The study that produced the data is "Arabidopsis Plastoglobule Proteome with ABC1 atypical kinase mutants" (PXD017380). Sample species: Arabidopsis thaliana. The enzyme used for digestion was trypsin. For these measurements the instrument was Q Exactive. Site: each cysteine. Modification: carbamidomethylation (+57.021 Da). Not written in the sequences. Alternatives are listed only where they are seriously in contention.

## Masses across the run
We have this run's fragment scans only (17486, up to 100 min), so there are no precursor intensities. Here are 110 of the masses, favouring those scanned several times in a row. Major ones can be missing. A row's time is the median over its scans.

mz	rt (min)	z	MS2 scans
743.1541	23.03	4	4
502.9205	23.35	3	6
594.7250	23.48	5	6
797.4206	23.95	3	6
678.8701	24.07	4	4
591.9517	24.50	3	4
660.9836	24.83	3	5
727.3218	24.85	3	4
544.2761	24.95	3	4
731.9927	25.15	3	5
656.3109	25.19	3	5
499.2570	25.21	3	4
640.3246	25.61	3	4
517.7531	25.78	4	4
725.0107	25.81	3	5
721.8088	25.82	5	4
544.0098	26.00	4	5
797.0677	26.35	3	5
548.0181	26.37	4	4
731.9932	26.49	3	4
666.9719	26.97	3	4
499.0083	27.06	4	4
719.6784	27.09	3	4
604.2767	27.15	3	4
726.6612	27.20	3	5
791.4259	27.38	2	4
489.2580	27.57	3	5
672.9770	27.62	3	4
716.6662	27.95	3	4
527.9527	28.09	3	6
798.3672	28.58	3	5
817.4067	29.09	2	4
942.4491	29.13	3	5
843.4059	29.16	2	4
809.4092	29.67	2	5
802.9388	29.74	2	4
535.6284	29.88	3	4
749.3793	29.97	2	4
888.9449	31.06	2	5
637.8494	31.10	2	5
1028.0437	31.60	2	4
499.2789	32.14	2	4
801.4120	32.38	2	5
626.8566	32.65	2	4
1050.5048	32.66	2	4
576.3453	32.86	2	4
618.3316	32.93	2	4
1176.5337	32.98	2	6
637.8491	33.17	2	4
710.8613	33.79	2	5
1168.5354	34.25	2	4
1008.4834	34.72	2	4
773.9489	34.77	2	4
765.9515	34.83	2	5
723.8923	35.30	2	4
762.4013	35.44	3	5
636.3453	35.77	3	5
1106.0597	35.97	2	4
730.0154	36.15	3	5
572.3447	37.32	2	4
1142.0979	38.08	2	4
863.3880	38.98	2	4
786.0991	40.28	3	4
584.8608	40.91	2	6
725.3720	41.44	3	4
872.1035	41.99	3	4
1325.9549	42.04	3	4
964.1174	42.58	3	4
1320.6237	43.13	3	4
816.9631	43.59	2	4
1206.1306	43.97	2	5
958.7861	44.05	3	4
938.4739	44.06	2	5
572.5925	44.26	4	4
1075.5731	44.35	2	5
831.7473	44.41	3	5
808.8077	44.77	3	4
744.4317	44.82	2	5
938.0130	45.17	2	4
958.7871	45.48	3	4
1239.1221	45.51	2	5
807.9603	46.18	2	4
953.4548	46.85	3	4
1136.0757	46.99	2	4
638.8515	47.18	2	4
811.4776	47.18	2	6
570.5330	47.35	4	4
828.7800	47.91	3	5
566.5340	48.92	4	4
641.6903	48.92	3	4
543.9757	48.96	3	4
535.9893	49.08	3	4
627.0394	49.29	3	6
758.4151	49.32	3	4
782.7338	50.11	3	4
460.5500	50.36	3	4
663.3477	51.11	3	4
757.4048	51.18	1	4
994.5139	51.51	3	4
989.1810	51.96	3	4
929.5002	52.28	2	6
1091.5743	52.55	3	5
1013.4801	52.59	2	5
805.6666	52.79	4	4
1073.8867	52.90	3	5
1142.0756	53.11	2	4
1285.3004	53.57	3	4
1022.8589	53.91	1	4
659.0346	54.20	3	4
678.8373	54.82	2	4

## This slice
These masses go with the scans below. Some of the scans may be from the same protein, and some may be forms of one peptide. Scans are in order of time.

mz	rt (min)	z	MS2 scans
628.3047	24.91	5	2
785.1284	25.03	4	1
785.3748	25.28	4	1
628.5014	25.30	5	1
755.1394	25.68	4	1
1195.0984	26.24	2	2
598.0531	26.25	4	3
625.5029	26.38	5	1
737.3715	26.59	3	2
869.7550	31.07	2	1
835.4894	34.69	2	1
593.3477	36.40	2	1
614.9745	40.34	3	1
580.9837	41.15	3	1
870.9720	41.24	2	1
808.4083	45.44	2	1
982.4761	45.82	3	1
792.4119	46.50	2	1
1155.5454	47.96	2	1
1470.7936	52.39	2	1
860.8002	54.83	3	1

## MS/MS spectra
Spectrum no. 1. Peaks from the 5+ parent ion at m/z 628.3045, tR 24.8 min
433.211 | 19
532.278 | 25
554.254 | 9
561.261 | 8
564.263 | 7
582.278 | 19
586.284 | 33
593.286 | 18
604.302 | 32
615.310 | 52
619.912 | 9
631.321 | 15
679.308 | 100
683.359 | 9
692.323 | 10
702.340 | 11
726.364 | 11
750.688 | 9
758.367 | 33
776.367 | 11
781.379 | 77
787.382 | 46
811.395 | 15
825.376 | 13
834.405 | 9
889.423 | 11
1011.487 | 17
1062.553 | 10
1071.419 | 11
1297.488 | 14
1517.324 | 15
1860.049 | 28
Peak labels: 433.21 y(3); 532.28 y(4); 679.31 y(5); 776.37 y(20) 3+; 811.40 b(7); 1011.49 b(9); 692.32 b(12) 2+; 825.38 b(14) 2+; 889.42 b(15) 2+; 593.29 b(15) 3+; 758.37 b(20) 3+; 787.38 b(21) 3+; 615.31 y(5)-CH4SO
Potential peptides:
  LRPEGEEAEKEDEHKIPNGNSVM(ox)VEER, probability 0.90
From: Sucrase/ferredoxin-like family protein (At3g27570, F4IWK4)

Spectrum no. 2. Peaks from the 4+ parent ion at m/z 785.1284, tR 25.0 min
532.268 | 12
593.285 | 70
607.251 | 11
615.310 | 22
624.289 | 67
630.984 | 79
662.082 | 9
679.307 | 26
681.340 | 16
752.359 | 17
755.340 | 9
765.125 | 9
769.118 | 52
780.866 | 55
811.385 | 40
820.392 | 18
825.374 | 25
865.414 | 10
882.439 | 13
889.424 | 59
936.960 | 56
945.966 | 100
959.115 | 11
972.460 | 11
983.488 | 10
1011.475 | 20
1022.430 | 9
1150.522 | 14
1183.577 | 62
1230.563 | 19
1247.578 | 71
Same neutral mass as scan 1, at another charge and at about the same time. Recurring here: scan 1's b(7), b(9), b(14) 2+, b(15) 2+, b(15) 3+, y(4) and y(5).
Peak labels: 532.27 y(4); 679.31 y(5); 865.41 y(7); 1150.52 y(10); 1247.58 y(11); 624.29 y(11) 2+; 811.39 b(7); 882.44 b(8); 1011.48 b(9); 825.37 b(14) 2+; 889.42 b(15) 2+; 593.29 b(15) 3+; 945.97 b(16) 2+; 630.98 b(16) 3+; 820.39 b(22) 3+; 615.31 y(5)-CH4SO; 1183.58 y(11)-CH4SO; 1230.56 y(11)-NH3; 936.96 b(16)-H2O 2+; 983.49 a(9); 780.87 precursor-NH3 4+
Potential peptides:
  LRPEGEEAEKEDEHKIPNGNSVM(ox)VEER, probability 0.90
From: Sucrase/ferredoxin-like family protein (At3g27570, F4IWK4)

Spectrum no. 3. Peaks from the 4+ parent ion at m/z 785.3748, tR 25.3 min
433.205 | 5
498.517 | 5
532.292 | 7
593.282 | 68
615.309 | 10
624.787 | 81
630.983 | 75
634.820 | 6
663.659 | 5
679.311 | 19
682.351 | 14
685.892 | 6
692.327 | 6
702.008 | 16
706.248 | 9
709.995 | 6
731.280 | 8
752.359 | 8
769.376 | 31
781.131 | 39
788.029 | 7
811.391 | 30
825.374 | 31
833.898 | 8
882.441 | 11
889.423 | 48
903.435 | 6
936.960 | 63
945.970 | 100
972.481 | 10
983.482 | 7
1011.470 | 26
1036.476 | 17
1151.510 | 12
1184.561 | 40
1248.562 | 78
Relative to scan 1, this peptide measures about 0.98 Da heavier. The peaks in common include scan 1's b(7), b(9), b(12) 2+, b(14) 2+, b(15) 2+, b(15) 3+, y(3) and y(5).
Peak labels: 433.21 y(3); 679.31 y(5); 1036.48 y(9); 1151.51 y(10); 1248.56 y(11); 624.79 y(11) 2+; 710.00 y(18) 3+; 682.35 b(6); 811.39 b(7); 882.44 b(8); 1011.47 b(9); 634.82 b(11) 2+; 692.33 b(12) 2+; 825.37 b(14) 2+; 889.42 b(15) 2+; 593.28 b(15) 3+; 945.97 b(16) 2+; 630.98 b(16) 3+; 615.31 y(5)-CH4SO; 972.48 y(9)-CH4SO; 1184.56 y(11)-CH4SO; 936.96 b(16)-H2O 2+; 983.48 a(9); 769.38 precursor-CH4SO 4+
Potential peptides:
  LRPEGEEAEKEDEHKIPN(deam)GNSVM(ox)VEER, probability 0.98
From: Sucrase/ferredoxin-like family protein (At3g27570, F4IWK4)

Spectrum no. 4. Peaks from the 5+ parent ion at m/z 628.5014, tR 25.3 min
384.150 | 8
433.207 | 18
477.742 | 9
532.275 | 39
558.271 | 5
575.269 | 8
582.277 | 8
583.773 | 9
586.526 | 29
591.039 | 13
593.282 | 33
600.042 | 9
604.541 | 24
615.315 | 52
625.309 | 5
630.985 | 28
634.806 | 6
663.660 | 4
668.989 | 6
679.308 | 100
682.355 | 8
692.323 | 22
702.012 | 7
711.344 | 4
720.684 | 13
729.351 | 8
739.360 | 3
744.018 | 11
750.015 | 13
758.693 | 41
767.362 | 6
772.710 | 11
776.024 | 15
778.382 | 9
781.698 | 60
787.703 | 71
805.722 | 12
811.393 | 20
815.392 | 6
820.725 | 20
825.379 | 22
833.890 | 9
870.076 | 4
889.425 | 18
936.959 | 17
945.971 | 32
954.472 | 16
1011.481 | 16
The same neutral mass as scan 3, in a different charge state and at about the same time. Shared peaks include that scan's b(12) 2+, b(14) 2+, b(15) 2+, b(15) 3+, b(16) 2+, b(16) 3+, y(3) and y(5).
Peak labels: 433.21 y(3); 532.28 y(4); 679.31 y(5); 778.38 y(6); 682.36 b(6); 811.39 b(7); 1011.48 b(9); 634.81 b(11) 2+; 692.32 b(12) 2+; 825.38 b(14) 2+; 889.43 b(15) 2+; 593.28 b(15) 3+; 945.97 b(16) 2+; 630.99 b(16) 3+; 720.68 b(19) 3+; 758.69 b(20) 3+; 787.70 b(21) 3+; 820.73 b(22) 3+; 615.32 y(5)-CH4SO; 936.96 b(16)-H2O 2+; 384.15 int PN(deam)GN
Potential peptides:
  LRPEGEEAEKEDEHKIPN(deam)GNSVM(ox)VEER, probability 0.75
  LRPEGEEAEKEDEHKIPNGN(deam)SVM(ox)VEER, probability 0.15
Localization is not certain.
From: Sucrase/ferredoxin-like family protein (At3g27570, F4IWK4)

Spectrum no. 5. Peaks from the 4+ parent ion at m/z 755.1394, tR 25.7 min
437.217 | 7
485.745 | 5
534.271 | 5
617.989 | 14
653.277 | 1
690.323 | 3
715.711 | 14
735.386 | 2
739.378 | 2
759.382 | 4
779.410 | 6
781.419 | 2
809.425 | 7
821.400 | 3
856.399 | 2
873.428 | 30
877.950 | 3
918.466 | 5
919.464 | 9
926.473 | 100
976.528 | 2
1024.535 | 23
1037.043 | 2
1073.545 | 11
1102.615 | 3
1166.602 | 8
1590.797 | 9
Peak labels: 690.32 y(7); 1073.55 y(11); 821.40 y(16) 2+; 877.95 y(17) 2+; 926.47 y(18) 2+; 617.99 y(18) 3+; 1024.54 y(20) 2+; 715.71 y(21) 3+; 759.38 b(7); 873.43 b(8); 437.22 b(8) 2+; 485.75 b(9) 2+; 534.27 b(10) 2+; 1166.60 b(11); 1037.04 b(19) 2+; 919.46 b(27) 3+; 809.43 b(8)-CH4SO; 856.40 b(8)-NH3
Potential peptides:
  SSLRPAM(ox)NPPVPIAERPDKPSAGAGQDSR, probability 0.90
From: Casein kinase 1-like protein 8 (CKL8, Q9LSX4)

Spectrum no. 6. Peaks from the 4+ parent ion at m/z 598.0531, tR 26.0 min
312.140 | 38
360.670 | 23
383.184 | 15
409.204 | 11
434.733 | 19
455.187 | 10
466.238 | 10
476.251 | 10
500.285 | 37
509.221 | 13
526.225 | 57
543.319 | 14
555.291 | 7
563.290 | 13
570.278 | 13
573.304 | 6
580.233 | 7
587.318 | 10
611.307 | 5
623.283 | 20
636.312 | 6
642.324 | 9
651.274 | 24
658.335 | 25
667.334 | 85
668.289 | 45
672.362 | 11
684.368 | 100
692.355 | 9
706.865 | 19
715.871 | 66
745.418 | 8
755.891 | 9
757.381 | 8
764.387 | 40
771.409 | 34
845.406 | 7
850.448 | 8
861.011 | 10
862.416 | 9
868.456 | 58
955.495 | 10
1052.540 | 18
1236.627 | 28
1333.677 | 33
Peak labels: 500.29 y(5); 587.32 y(6); 684.37 y(7); 771.41 y(8); 868.46 y(9); 434.73 y(9) 2+; 955.50 y(10); 1052.54 y(11); 570.28 y(12) 2+; 1236.63 y(13); 1333.68 y(14); 667.33 y(14) 2+; 715.87 y(15) 2+; 764.39 y(16) 2+; 668.29 b(7); 862.42 b(9); 850.45 y(9)-H2O; 658.34 y(14)-H2O 2+; 706.87 y(15)-H2O 2+; 755.89 y(16)-NH3 2+; 580.23 b(6)-NH3; 651.27 b(7)-NH3; 455.19 int PQDN; 476.25 int PPPPS; 526.23 int PQDNA; 573.30 int PPPPPS; 623.28 int PQDNAP
Potential peptides:
  AAPQDNAPPPPPPSPSPSPSPQGAK, probability 0.99
From: Dicarboxylate transporter 2.1, chloroplastic (DIT2-1, Q9FMF7)

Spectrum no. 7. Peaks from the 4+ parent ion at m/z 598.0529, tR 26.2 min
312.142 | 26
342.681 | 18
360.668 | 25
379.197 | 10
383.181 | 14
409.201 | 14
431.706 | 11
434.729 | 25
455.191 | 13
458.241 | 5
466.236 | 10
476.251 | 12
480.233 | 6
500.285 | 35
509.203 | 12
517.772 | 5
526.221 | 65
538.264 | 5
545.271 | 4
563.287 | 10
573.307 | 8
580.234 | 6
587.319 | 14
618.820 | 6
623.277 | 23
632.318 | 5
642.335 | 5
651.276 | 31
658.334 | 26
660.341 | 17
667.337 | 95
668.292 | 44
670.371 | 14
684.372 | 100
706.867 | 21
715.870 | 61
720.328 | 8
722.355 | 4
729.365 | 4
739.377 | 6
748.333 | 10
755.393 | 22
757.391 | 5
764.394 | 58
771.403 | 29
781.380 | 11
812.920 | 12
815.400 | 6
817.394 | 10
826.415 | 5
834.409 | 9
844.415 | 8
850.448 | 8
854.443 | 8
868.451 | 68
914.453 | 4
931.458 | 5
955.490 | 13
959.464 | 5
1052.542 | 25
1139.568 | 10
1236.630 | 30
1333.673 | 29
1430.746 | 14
Same precursor as scan 6 and at about the same time. The peaks in common include that scan's y(9) 2+, y(10), y(11), y(13), y(14), y(14) 2+, y(15) 2+ and y(16) 2+.
Peak labels: 500.29 y(5); 587.32 y(6); 684.37 y(7); 342.68 y(7) 2+; 771.40 y(8); 868.45 y(9); 434.73 y(9) 2+; 955.49 y(10); 1052.54 y(11); 1139.57 y(12); 1236.63 y(13); 618.82 y(13) 2+; 1333.67 y(14); 667.34 y(14) 2+; 1430.75 y(15); 715.87 y(15) 2+; 764.39 y(16) 2+; 812.92 y(17) 2+; 668.29 b(7); 959.46 b(10); 850.45 y(9)-H2O; 517.77 y(11)-H2O 2+; 658.33 y(14)-H2O 2+; 706.87 y(15)-H2O 2+; 755.39 y(16)-H2O 2+; 580.23 b(6)-NH3; 651.28 b(7)-NH3; 748.33 b(8)-NH3; 379.20 int PPPS; 455.19 int PQDN; 476.25 int PPPPS; 538.26 int PSPQGA; 563.29 int PPPSPS; 573.31 int PPPPPS; 623.28 int PQDNAP
Potential peptides:
  AAPQDNAPPPPPPSPSPSPSPQGAK, probability 0.99
From: Dicarboxylate transporter 2.1, chloroplastic (DIT2-1, Q9FMF7)

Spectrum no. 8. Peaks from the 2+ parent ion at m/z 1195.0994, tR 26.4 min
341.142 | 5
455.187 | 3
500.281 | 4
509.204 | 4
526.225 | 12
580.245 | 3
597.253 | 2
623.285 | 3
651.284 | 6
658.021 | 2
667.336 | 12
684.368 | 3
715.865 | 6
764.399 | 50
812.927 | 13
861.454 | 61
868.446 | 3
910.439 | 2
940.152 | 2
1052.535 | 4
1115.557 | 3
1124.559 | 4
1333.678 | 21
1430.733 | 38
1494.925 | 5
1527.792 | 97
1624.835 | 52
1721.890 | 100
The same neutral mass as scan 6, in a different charge state and at about the same time. Shared peaks include scan 6's y(5), y(7), y(9), y(11), y(14), y(14) 2+, y(15) 2+ and y(16) 2+.
Peak labels: 500.28 y(5); 684.37 y(7); 868.45 y(9); 1052.54 y(11); 1333.68 y(14); 667.34 y(14) 2+; 1430.73 y(15); 715.87 y(15) 2+; 1527.79 y(16); 764.40 y(16) 2+; 1624.84 y(17); 812.93 y(17) 2+; 1721.89 y(18); 861.45 y(18) 2+; 597.25 b(6); 1115.56 y(23)-NH3 2+; 580.25 b(6)-NH3; 651.28 b(7)-NH3; 455.19 int PQDN; 526.23 int PQDNA
Potential peptides:
  AAPQDNAPPPPPPSPSPSPSPQGAK, probability 0.90
From: Dicarboxylate transporter 2.1, chloroplastic (DIT2-1, Q9FMF7)

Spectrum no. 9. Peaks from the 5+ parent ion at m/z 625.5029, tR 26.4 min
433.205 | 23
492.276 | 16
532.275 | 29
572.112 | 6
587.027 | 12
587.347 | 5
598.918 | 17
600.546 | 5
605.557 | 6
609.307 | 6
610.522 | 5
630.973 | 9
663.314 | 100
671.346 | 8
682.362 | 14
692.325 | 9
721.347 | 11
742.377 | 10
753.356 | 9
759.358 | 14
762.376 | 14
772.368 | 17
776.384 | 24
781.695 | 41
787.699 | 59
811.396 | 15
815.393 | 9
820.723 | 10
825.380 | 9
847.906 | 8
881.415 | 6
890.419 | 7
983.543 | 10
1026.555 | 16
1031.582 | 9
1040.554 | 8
Peak labels: 433.21 y(3); 532.28 y(4); 663.31 y(5); 762.38 y(6); 682.36 b(6); 811.40 b(7); 692.33 b(12) 2+; 825.38 b(14) 2+; 630.97 b(16) 3+; 787.70 b(21) 3+; 820.72 b(22) 3+
Potential peptides:
  LRPEGEEAEKEDEHKIPN(deam)GNSVMVEER selected as M+1, probability 0.75
  LRPEGEEAEKEDEHKIPNGN(deam)SVMVEER selected as M+1, probability 0.10
From: Sucrase/ferredoxin-like family protein (At3g27570, F4IWK4)

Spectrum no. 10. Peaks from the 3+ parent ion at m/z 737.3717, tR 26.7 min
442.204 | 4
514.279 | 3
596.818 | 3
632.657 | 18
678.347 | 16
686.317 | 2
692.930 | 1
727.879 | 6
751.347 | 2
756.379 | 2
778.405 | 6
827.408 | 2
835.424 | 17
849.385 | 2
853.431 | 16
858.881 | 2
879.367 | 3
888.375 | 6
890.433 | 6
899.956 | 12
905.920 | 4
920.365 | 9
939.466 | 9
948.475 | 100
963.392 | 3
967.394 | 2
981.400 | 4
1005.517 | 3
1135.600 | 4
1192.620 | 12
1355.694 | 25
Peak labels: 514.28 y(4); 756.38 y(6); 853.43 y(7); 1135.60 y(10); 1192.62 y(11); 596.82 y(11) 2+; 1355.69 y(12); 678.35 y(12) 2+; 778.41 y(14) 2+; 835.42 y(15) 2+; 899.96 y(16) 2+; 948.48 y(17) 2+; 632.66 y(17) 3+; 727.88 b(14) 2+; 939.47 y(17)-H2O 2+
Potential peptides:
  SNLPENTVYGGPKPQNPNQR, probability 0.99
From: 3-methyl-2-oxobutanoate hydroxymethyltransferase 1, mitochondrial (KPHMT1, O82357)

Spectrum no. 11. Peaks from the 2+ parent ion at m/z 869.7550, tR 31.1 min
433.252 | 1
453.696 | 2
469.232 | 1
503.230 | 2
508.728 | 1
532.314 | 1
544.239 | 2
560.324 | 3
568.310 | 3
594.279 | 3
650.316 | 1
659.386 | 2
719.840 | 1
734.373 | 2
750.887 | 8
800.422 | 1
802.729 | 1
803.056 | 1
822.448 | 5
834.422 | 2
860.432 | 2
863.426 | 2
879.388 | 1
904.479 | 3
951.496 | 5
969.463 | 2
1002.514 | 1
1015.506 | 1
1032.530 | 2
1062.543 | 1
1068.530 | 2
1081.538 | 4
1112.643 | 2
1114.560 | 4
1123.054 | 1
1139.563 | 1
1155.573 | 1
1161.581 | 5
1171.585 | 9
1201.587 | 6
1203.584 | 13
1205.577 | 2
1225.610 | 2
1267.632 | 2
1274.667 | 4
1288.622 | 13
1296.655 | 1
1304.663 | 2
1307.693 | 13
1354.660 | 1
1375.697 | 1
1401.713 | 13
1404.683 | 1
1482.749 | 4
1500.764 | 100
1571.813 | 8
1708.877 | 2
Peak labels: -
Potential peptides: no peptide assigned
Part of the spectrum fits: HVPEIEQGLSDVAQSK, 2+, precursor 868.95. Ions: 734.37 y(7); 904.48 y(9); 1032.53 y(10); 1161.58 y(11); 1205.58 b(11); 1500.76 y(14)

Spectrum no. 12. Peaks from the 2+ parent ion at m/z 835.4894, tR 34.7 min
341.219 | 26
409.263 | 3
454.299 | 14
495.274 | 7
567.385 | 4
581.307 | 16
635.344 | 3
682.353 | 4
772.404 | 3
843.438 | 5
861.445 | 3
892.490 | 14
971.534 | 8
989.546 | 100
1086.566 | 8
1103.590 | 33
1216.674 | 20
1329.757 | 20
Peak labels: 581.31 y(5); 682.35 y(6); 892.49 y(8); 989.55 y(9); 495.27 y(9) 2+; 1103.59 y(10); 1216.67 y(11); 1329.76 y(12); 341.22 b(3); 454.30 b(4); 567.39 b(5); 971.53 y(9)-H2O; 1086.57 y(10)-NH3; 635.34 int PPLTPE
Potential peptides:
  NLILLNPPLTPEHAK, probability 0.99
From: AT4g12830/T20K18_180 (At4g12830, Q93ZN4)

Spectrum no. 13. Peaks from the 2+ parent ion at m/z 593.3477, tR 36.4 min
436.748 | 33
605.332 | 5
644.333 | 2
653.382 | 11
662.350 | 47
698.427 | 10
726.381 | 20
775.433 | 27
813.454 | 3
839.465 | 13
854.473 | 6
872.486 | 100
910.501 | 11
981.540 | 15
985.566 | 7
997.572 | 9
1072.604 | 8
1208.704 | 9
Peak labels: 605.33 y(5); 662.35 y(6); 775.43 y(7); 872.49 y(8); 436.75 y(8) 2+; 985.57 y(9); 1072.60 y(10); 644.33 y(6)-H2O; 854.47 y(8)-H2O
Potential peptides:
  LSLPLGTTLDR, probability 0.99
From: Protein HIGH CHLOROPHYLL FLUORESCENCE PHENOTYPE 173, chloroplastic (HCF173, Q8W4D6)

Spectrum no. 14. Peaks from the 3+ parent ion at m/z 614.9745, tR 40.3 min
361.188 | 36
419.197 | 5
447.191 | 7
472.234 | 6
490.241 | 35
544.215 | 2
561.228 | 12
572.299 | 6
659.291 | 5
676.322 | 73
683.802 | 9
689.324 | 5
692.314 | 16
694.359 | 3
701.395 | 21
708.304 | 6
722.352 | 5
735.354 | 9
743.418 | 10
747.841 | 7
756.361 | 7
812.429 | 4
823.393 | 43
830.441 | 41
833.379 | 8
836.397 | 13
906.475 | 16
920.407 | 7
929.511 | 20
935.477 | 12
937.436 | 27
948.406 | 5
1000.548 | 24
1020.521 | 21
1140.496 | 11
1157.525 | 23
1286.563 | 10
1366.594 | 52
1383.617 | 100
Peak labels: 490.24 y(3); 676.32 y(4); 823.39 y(5); 937.44 y(6); 1157.53 y(8); 1286.56 y(9); 1383.62 y(10); 692.31 y(10) 2+; 756.36 y(11) 2+; 743.42 b(7); 906.48 b(8); 1020.52 b(9); 472.23 y(3)-H2O; 659.29 y(4)-NH3; 920.41 y(6)-NH3; 1140.50 y(8)-NH3; 1366.59 y(10)-NH3; 683.80 y(10)-NH3 2+; 747.84 y(11)-NH3 2+; 447.19 int PEGY; 708.30 int PEGYNF
Potential peptides:
  LAFKPEGYNFWEWR, probability 0.99
From: Alpha/beta-Hydrolases superfamily protein (C7A10.830, O23227)

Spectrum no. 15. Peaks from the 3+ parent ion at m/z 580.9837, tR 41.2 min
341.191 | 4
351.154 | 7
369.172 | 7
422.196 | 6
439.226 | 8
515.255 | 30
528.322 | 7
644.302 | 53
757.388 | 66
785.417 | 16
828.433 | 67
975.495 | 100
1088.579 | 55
Peak labels: 515.26 y(4); 644.30 y(5); 757.39 y(6); 828.43 y(7); 975.50 y(8); 1088.58 y(9); 528.32 int PVIFA
Potential peptides:
  GNITAPVIFALENEPR, probability 0.90
From: Solanesyl diphosphate synthase 2, chloroplastic (SPS2, Q76FS5)

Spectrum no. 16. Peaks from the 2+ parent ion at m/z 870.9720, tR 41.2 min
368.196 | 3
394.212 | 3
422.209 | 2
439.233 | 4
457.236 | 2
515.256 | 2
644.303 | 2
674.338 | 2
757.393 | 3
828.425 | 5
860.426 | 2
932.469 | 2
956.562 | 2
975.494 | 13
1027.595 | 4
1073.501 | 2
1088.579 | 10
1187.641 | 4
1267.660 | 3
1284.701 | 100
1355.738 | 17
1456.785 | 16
The same neutral mass as scan 15, at another charge and at about the same time. The peaks in common include scan 15's y(4), y(5), y(6), y(7), y(8) and y(9).
Peak labels: 515.26 y(4); 644.30 y(5); 757.39 y(6); 828.43 y(7); 975.49 y(8); 1088.58 y(9); 1187.64 y(10); 1284.70 y(11); 1355.74 y(12); 1456.79 y(13); 368.20 b(4)-H2O; 439.23 b(5)-H2O
Potential peptides:
  GNITAPVIFALENEPR, probability 0.99
From: Solanesyl diphosphate synthase 2, chloroplastic (SPS2, Q76FS5)

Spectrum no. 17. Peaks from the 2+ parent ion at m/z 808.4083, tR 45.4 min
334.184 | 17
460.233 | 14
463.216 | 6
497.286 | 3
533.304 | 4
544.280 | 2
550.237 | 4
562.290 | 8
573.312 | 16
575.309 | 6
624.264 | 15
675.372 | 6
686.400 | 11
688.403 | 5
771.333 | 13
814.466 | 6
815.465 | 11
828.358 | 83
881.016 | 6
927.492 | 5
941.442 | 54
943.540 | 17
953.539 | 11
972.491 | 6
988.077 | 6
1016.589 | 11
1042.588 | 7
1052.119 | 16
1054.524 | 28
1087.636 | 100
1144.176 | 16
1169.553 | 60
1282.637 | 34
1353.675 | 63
Peak labels: 624.26 y(5); 771.33 y(6); 828.36 y(7); 941.44 y(8); 1054.52 y(9); 1169.55 y(10); 1282.64 y(11); 1353.68 y(12); 562.29 b(5); 675.37 b(6); 544.28 b(5)-H2O
Potential peptides:
  VYALDLLGFGW(diox)SDK, probability 0.85
  anything else, probability 0.15
From: Alpha/beta-Hydrolases superfamily protein (C7A10.830, O23227)

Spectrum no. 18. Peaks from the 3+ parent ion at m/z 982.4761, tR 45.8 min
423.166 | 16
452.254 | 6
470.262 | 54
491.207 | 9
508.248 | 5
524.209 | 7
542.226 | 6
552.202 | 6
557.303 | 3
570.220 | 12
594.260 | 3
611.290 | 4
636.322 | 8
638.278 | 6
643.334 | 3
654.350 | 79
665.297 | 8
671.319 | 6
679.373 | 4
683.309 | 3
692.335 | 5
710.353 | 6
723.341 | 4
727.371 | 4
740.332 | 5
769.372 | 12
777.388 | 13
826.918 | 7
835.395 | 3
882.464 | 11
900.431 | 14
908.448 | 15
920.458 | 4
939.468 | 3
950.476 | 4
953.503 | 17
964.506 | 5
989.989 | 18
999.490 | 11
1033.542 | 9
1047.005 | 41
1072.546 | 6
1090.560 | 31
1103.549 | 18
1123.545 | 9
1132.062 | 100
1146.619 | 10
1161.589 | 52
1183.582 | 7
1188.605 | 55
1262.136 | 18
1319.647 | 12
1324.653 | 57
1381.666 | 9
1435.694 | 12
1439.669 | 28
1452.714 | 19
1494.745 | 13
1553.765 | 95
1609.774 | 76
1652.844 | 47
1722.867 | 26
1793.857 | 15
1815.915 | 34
Peak labels: 470.26 y(4); 557.30 y(5); 654.35 y(6); 769.37 y(7); 882.46 y(8); 953.50 y(9); 1090.56 y(10); 1161.59 y(11); 1324.65 y(12); 1452.71 y(13); 1553.77 y(14); 777.39 y(14) 2+; 1652.84 y(15); 826.92 y(15) 2+; 1815.92 y(16); 908.45 y(16) 2+; 989.99 y(17) 2+; 1047.01 y(18) 2+; 1103.55 y(19) 2+; 1132.06 y(20) 2+; 1188.61 y(21) 2+; 1262.14 y(22) 2+; 1319.65 y(23) 2+; 570.22 b(5); 683.31 b(6); 740.33 b(7); 452.25 y(4)-H2O; 1072.55 y(10)-H2O; 1435.69 y(13)-NH3; 1123.55 y(20)-NH3 2+; 552.20 b(5)-H2O; 665.30 b(6)-H2O; 835.40 b(8)-H2O; 542.23 a(5)
Potential peptides:
  GSYDFLGLNYYVTQYAHALDPSPPEK, probability 0.99
From: Myrosinase 2 (TGG2, Q9C5C2)

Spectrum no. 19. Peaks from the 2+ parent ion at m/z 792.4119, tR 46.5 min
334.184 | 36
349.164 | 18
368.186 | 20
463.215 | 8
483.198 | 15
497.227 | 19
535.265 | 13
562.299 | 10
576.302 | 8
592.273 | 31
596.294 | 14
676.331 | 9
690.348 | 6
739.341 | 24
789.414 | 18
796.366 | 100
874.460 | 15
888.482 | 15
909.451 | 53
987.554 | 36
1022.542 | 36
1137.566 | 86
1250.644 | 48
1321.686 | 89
Against scan 17, the neutral mass is about 31.99 Da lighter. Moved by the same mass: scan 17's y(5) to 592.27, y(6) to 739.34, y(7) to 796.37, y(8) to 909.45, y(9) to 1022.54.
Peak labels: 592.27 y(5); 739.34 y(6); 796.37 y(7); 909.45 y(8); 1022.54 y(9); 1137.57 y(10); 1250.64 y(11); 1321.69 y(12)
Potential peptides:
  VYALDLLGFGWSDK, probability 0.99
From: Alpha/beta-Hydrolases superfamily protein (C7A10.830, O23227)

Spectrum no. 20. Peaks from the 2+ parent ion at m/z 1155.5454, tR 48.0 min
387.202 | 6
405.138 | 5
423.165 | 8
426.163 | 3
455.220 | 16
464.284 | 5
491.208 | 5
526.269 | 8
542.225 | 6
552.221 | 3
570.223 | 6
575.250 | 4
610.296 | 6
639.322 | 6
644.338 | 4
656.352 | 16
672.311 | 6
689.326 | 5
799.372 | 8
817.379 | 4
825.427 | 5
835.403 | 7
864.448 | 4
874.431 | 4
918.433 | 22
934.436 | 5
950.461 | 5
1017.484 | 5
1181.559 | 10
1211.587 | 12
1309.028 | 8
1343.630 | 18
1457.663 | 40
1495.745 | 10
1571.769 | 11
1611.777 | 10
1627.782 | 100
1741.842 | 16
Against scan 18, this peptide measures about 635.33 Da lighter. Recurring here: that scan's b(5). Moved by the same mass: scan 18's y(10) to 455.22 (y(4) here), y(11) to 526.27 (y(5) here), y(12) to 689.33 (y(6) here), y(13) to 817.38 (y(7) here), y(14) to 918.43 (y(8) here).
Peak labels: 455.22 y(4); 526.27 y(5); 689.33 y(6); 817.38 y(7); 918.43 y(8); 1017.48 y(9); 1343.63 y(11); 672.31 y(11) 2+; 1457.66 y(12); 1627.78 y(14); 570.22 b(5); 799.37 y(7)-H2O; 405.14 b(4)-H2O; 835.40 b(8)-H2O; 542.23 a(5); 426.16 int YDF
Potential peptides:
  GSYDFLGLNYYVTQYAHALD, probability 0.99
From: Myrosinase 2 (TGG2, Q9C5C2)

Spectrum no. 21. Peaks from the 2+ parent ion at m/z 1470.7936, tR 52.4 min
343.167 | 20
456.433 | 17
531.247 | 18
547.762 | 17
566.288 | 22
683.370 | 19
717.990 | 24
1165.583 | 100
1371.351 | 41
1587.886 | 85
Peak labels: 566.29 y(6); 1165.58 y(12); 1587.89 y(16); 343.17 b(3); 683.37 b(6)
Potential peptides:
  LNDNLLSIVGAENPVLISAAEQIFSAGGK, probability 0.60
  anything else, probability 0.40
From: Solanesyl diphosphate synthase 2, chloroplastic (SPS2, Q76FS5), if the peptide is right

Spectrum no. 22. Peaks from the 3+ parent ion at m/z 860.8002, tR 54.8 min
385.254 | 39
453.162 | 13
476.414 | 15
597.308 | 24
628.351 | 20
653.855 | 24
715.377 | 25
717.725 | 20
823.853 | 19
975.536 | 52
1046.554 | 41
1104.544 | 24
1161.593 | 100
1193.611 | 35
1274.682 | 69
Peak labels: 385.25 y(3); 628.35 y(5); 715.38 y(6); 975.54 y(8); 1161.59 y(10); 1274.68 y(11); 1046.55 b(10); 1193.61 b(11)
Potential peptides:
  LPSTLSVFSNFLLGEIFSQDPLR, probability 0.90
From: AT4g12830/T20K18_180 (At4g12830, Q93ZN4)

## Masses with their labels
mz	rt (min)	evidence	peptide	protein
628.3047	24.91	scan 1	LRPEGEEAEKEDEHKIPNGNSVM(ox)VEER	Sucrase/ferredoxin-like family protein (F4IWK4)
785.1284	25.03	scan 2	LRPEGEEAEKEDEHKIPNGNSVM(ox)VEER	Sucrase/ferredoxin-like family protein (F4IWK4)
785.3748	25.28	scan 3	LRPEGEEAEKEDEHKIPN(deam)GNSVM(ox)VEER	Sucrase/ferredoxin-like family protein (F4IWK4)
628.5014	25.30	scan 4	LRPEGEEAEKEDEHKIPN(deam)GNSVM(ox)VEER (site uncertain)	Sucrase/ferredoxin-like family protein (F4IWK4)
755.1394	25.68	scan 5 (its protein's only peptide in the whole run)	SSLRPAM(ox)NPPVPIAERPDKPSAGAGQDSR	CKL8 (rests on one peptide)
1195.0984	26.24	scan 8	AAPQDNAPPPPPPSPSPSPSPQGAK	DIT2-1
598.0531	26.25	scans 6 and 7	AAPQDNAPPPPPPSPSPSPSPQGAK	DIT2-1
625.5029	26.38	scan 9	LRPEGEEAEKEDEHKIPN(deam)GNSVMVEER selected as M+1 (uncertain)	Sucrase/ferredoxin-like family protein (F4IWK4)
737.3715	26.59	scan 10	SNLPENTVYGGPKPQNPNQR	KPHMT1
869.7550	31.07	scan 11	unlabelled	-
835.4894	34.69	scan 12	NLILLNPPLTPEHAK	AT4g12830/T20K18_180 (Q93ZN4)
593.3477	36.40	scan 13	LSLPLGTTLDR	HCF173
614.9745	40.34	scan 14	LAFKPEGYNFWEWR	C7A10.830
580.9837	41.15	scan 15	GNITAPVIFALENEPR	SPS2
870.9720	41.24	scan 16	GNITAPVIFALENEPR	SPS2
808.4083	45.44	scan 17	VYALDLLGFGW(diox)SDK	C7A10.830
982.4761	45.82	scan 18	GSYDFLGLNYYVTQYAHALDPSPPEK	TGG2
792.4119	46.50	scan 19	VYALDLLGFGWSDK	C7A10.830
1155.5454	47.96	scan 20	GSYDFLGLNYYVTQYAHALD	TGG2
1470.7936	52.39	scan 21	LNDNLLSIVGAENPVLISAAEQIFSAGGK (uncertain)	SPS2, if the peptide is right
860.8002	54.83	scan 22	LPSTLSVFSNFLLGEIFSQDPLR	AT4g12830/T20K18_180 (Q93ZN4)

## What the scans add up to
- Scans 12 and 22: 2 peptides of AT4g12830/T20K18_180 (At4g12830, Q93ZN4). These scans cover residues 230-267 of its 393 residues.
- Scans 14, 17 and 19: 2 peptides of Alpha/beta-Hydrolases superfamily protein (C7A10.830, O23227). These scans cover residues 74-87 and 128-141 of its 378 residues.
- Scans 18 and 20: 2 peptides of Myrosinase 2 (TGG2, Q9C5C2). These scans cover residues 349-374 of its 547 residues.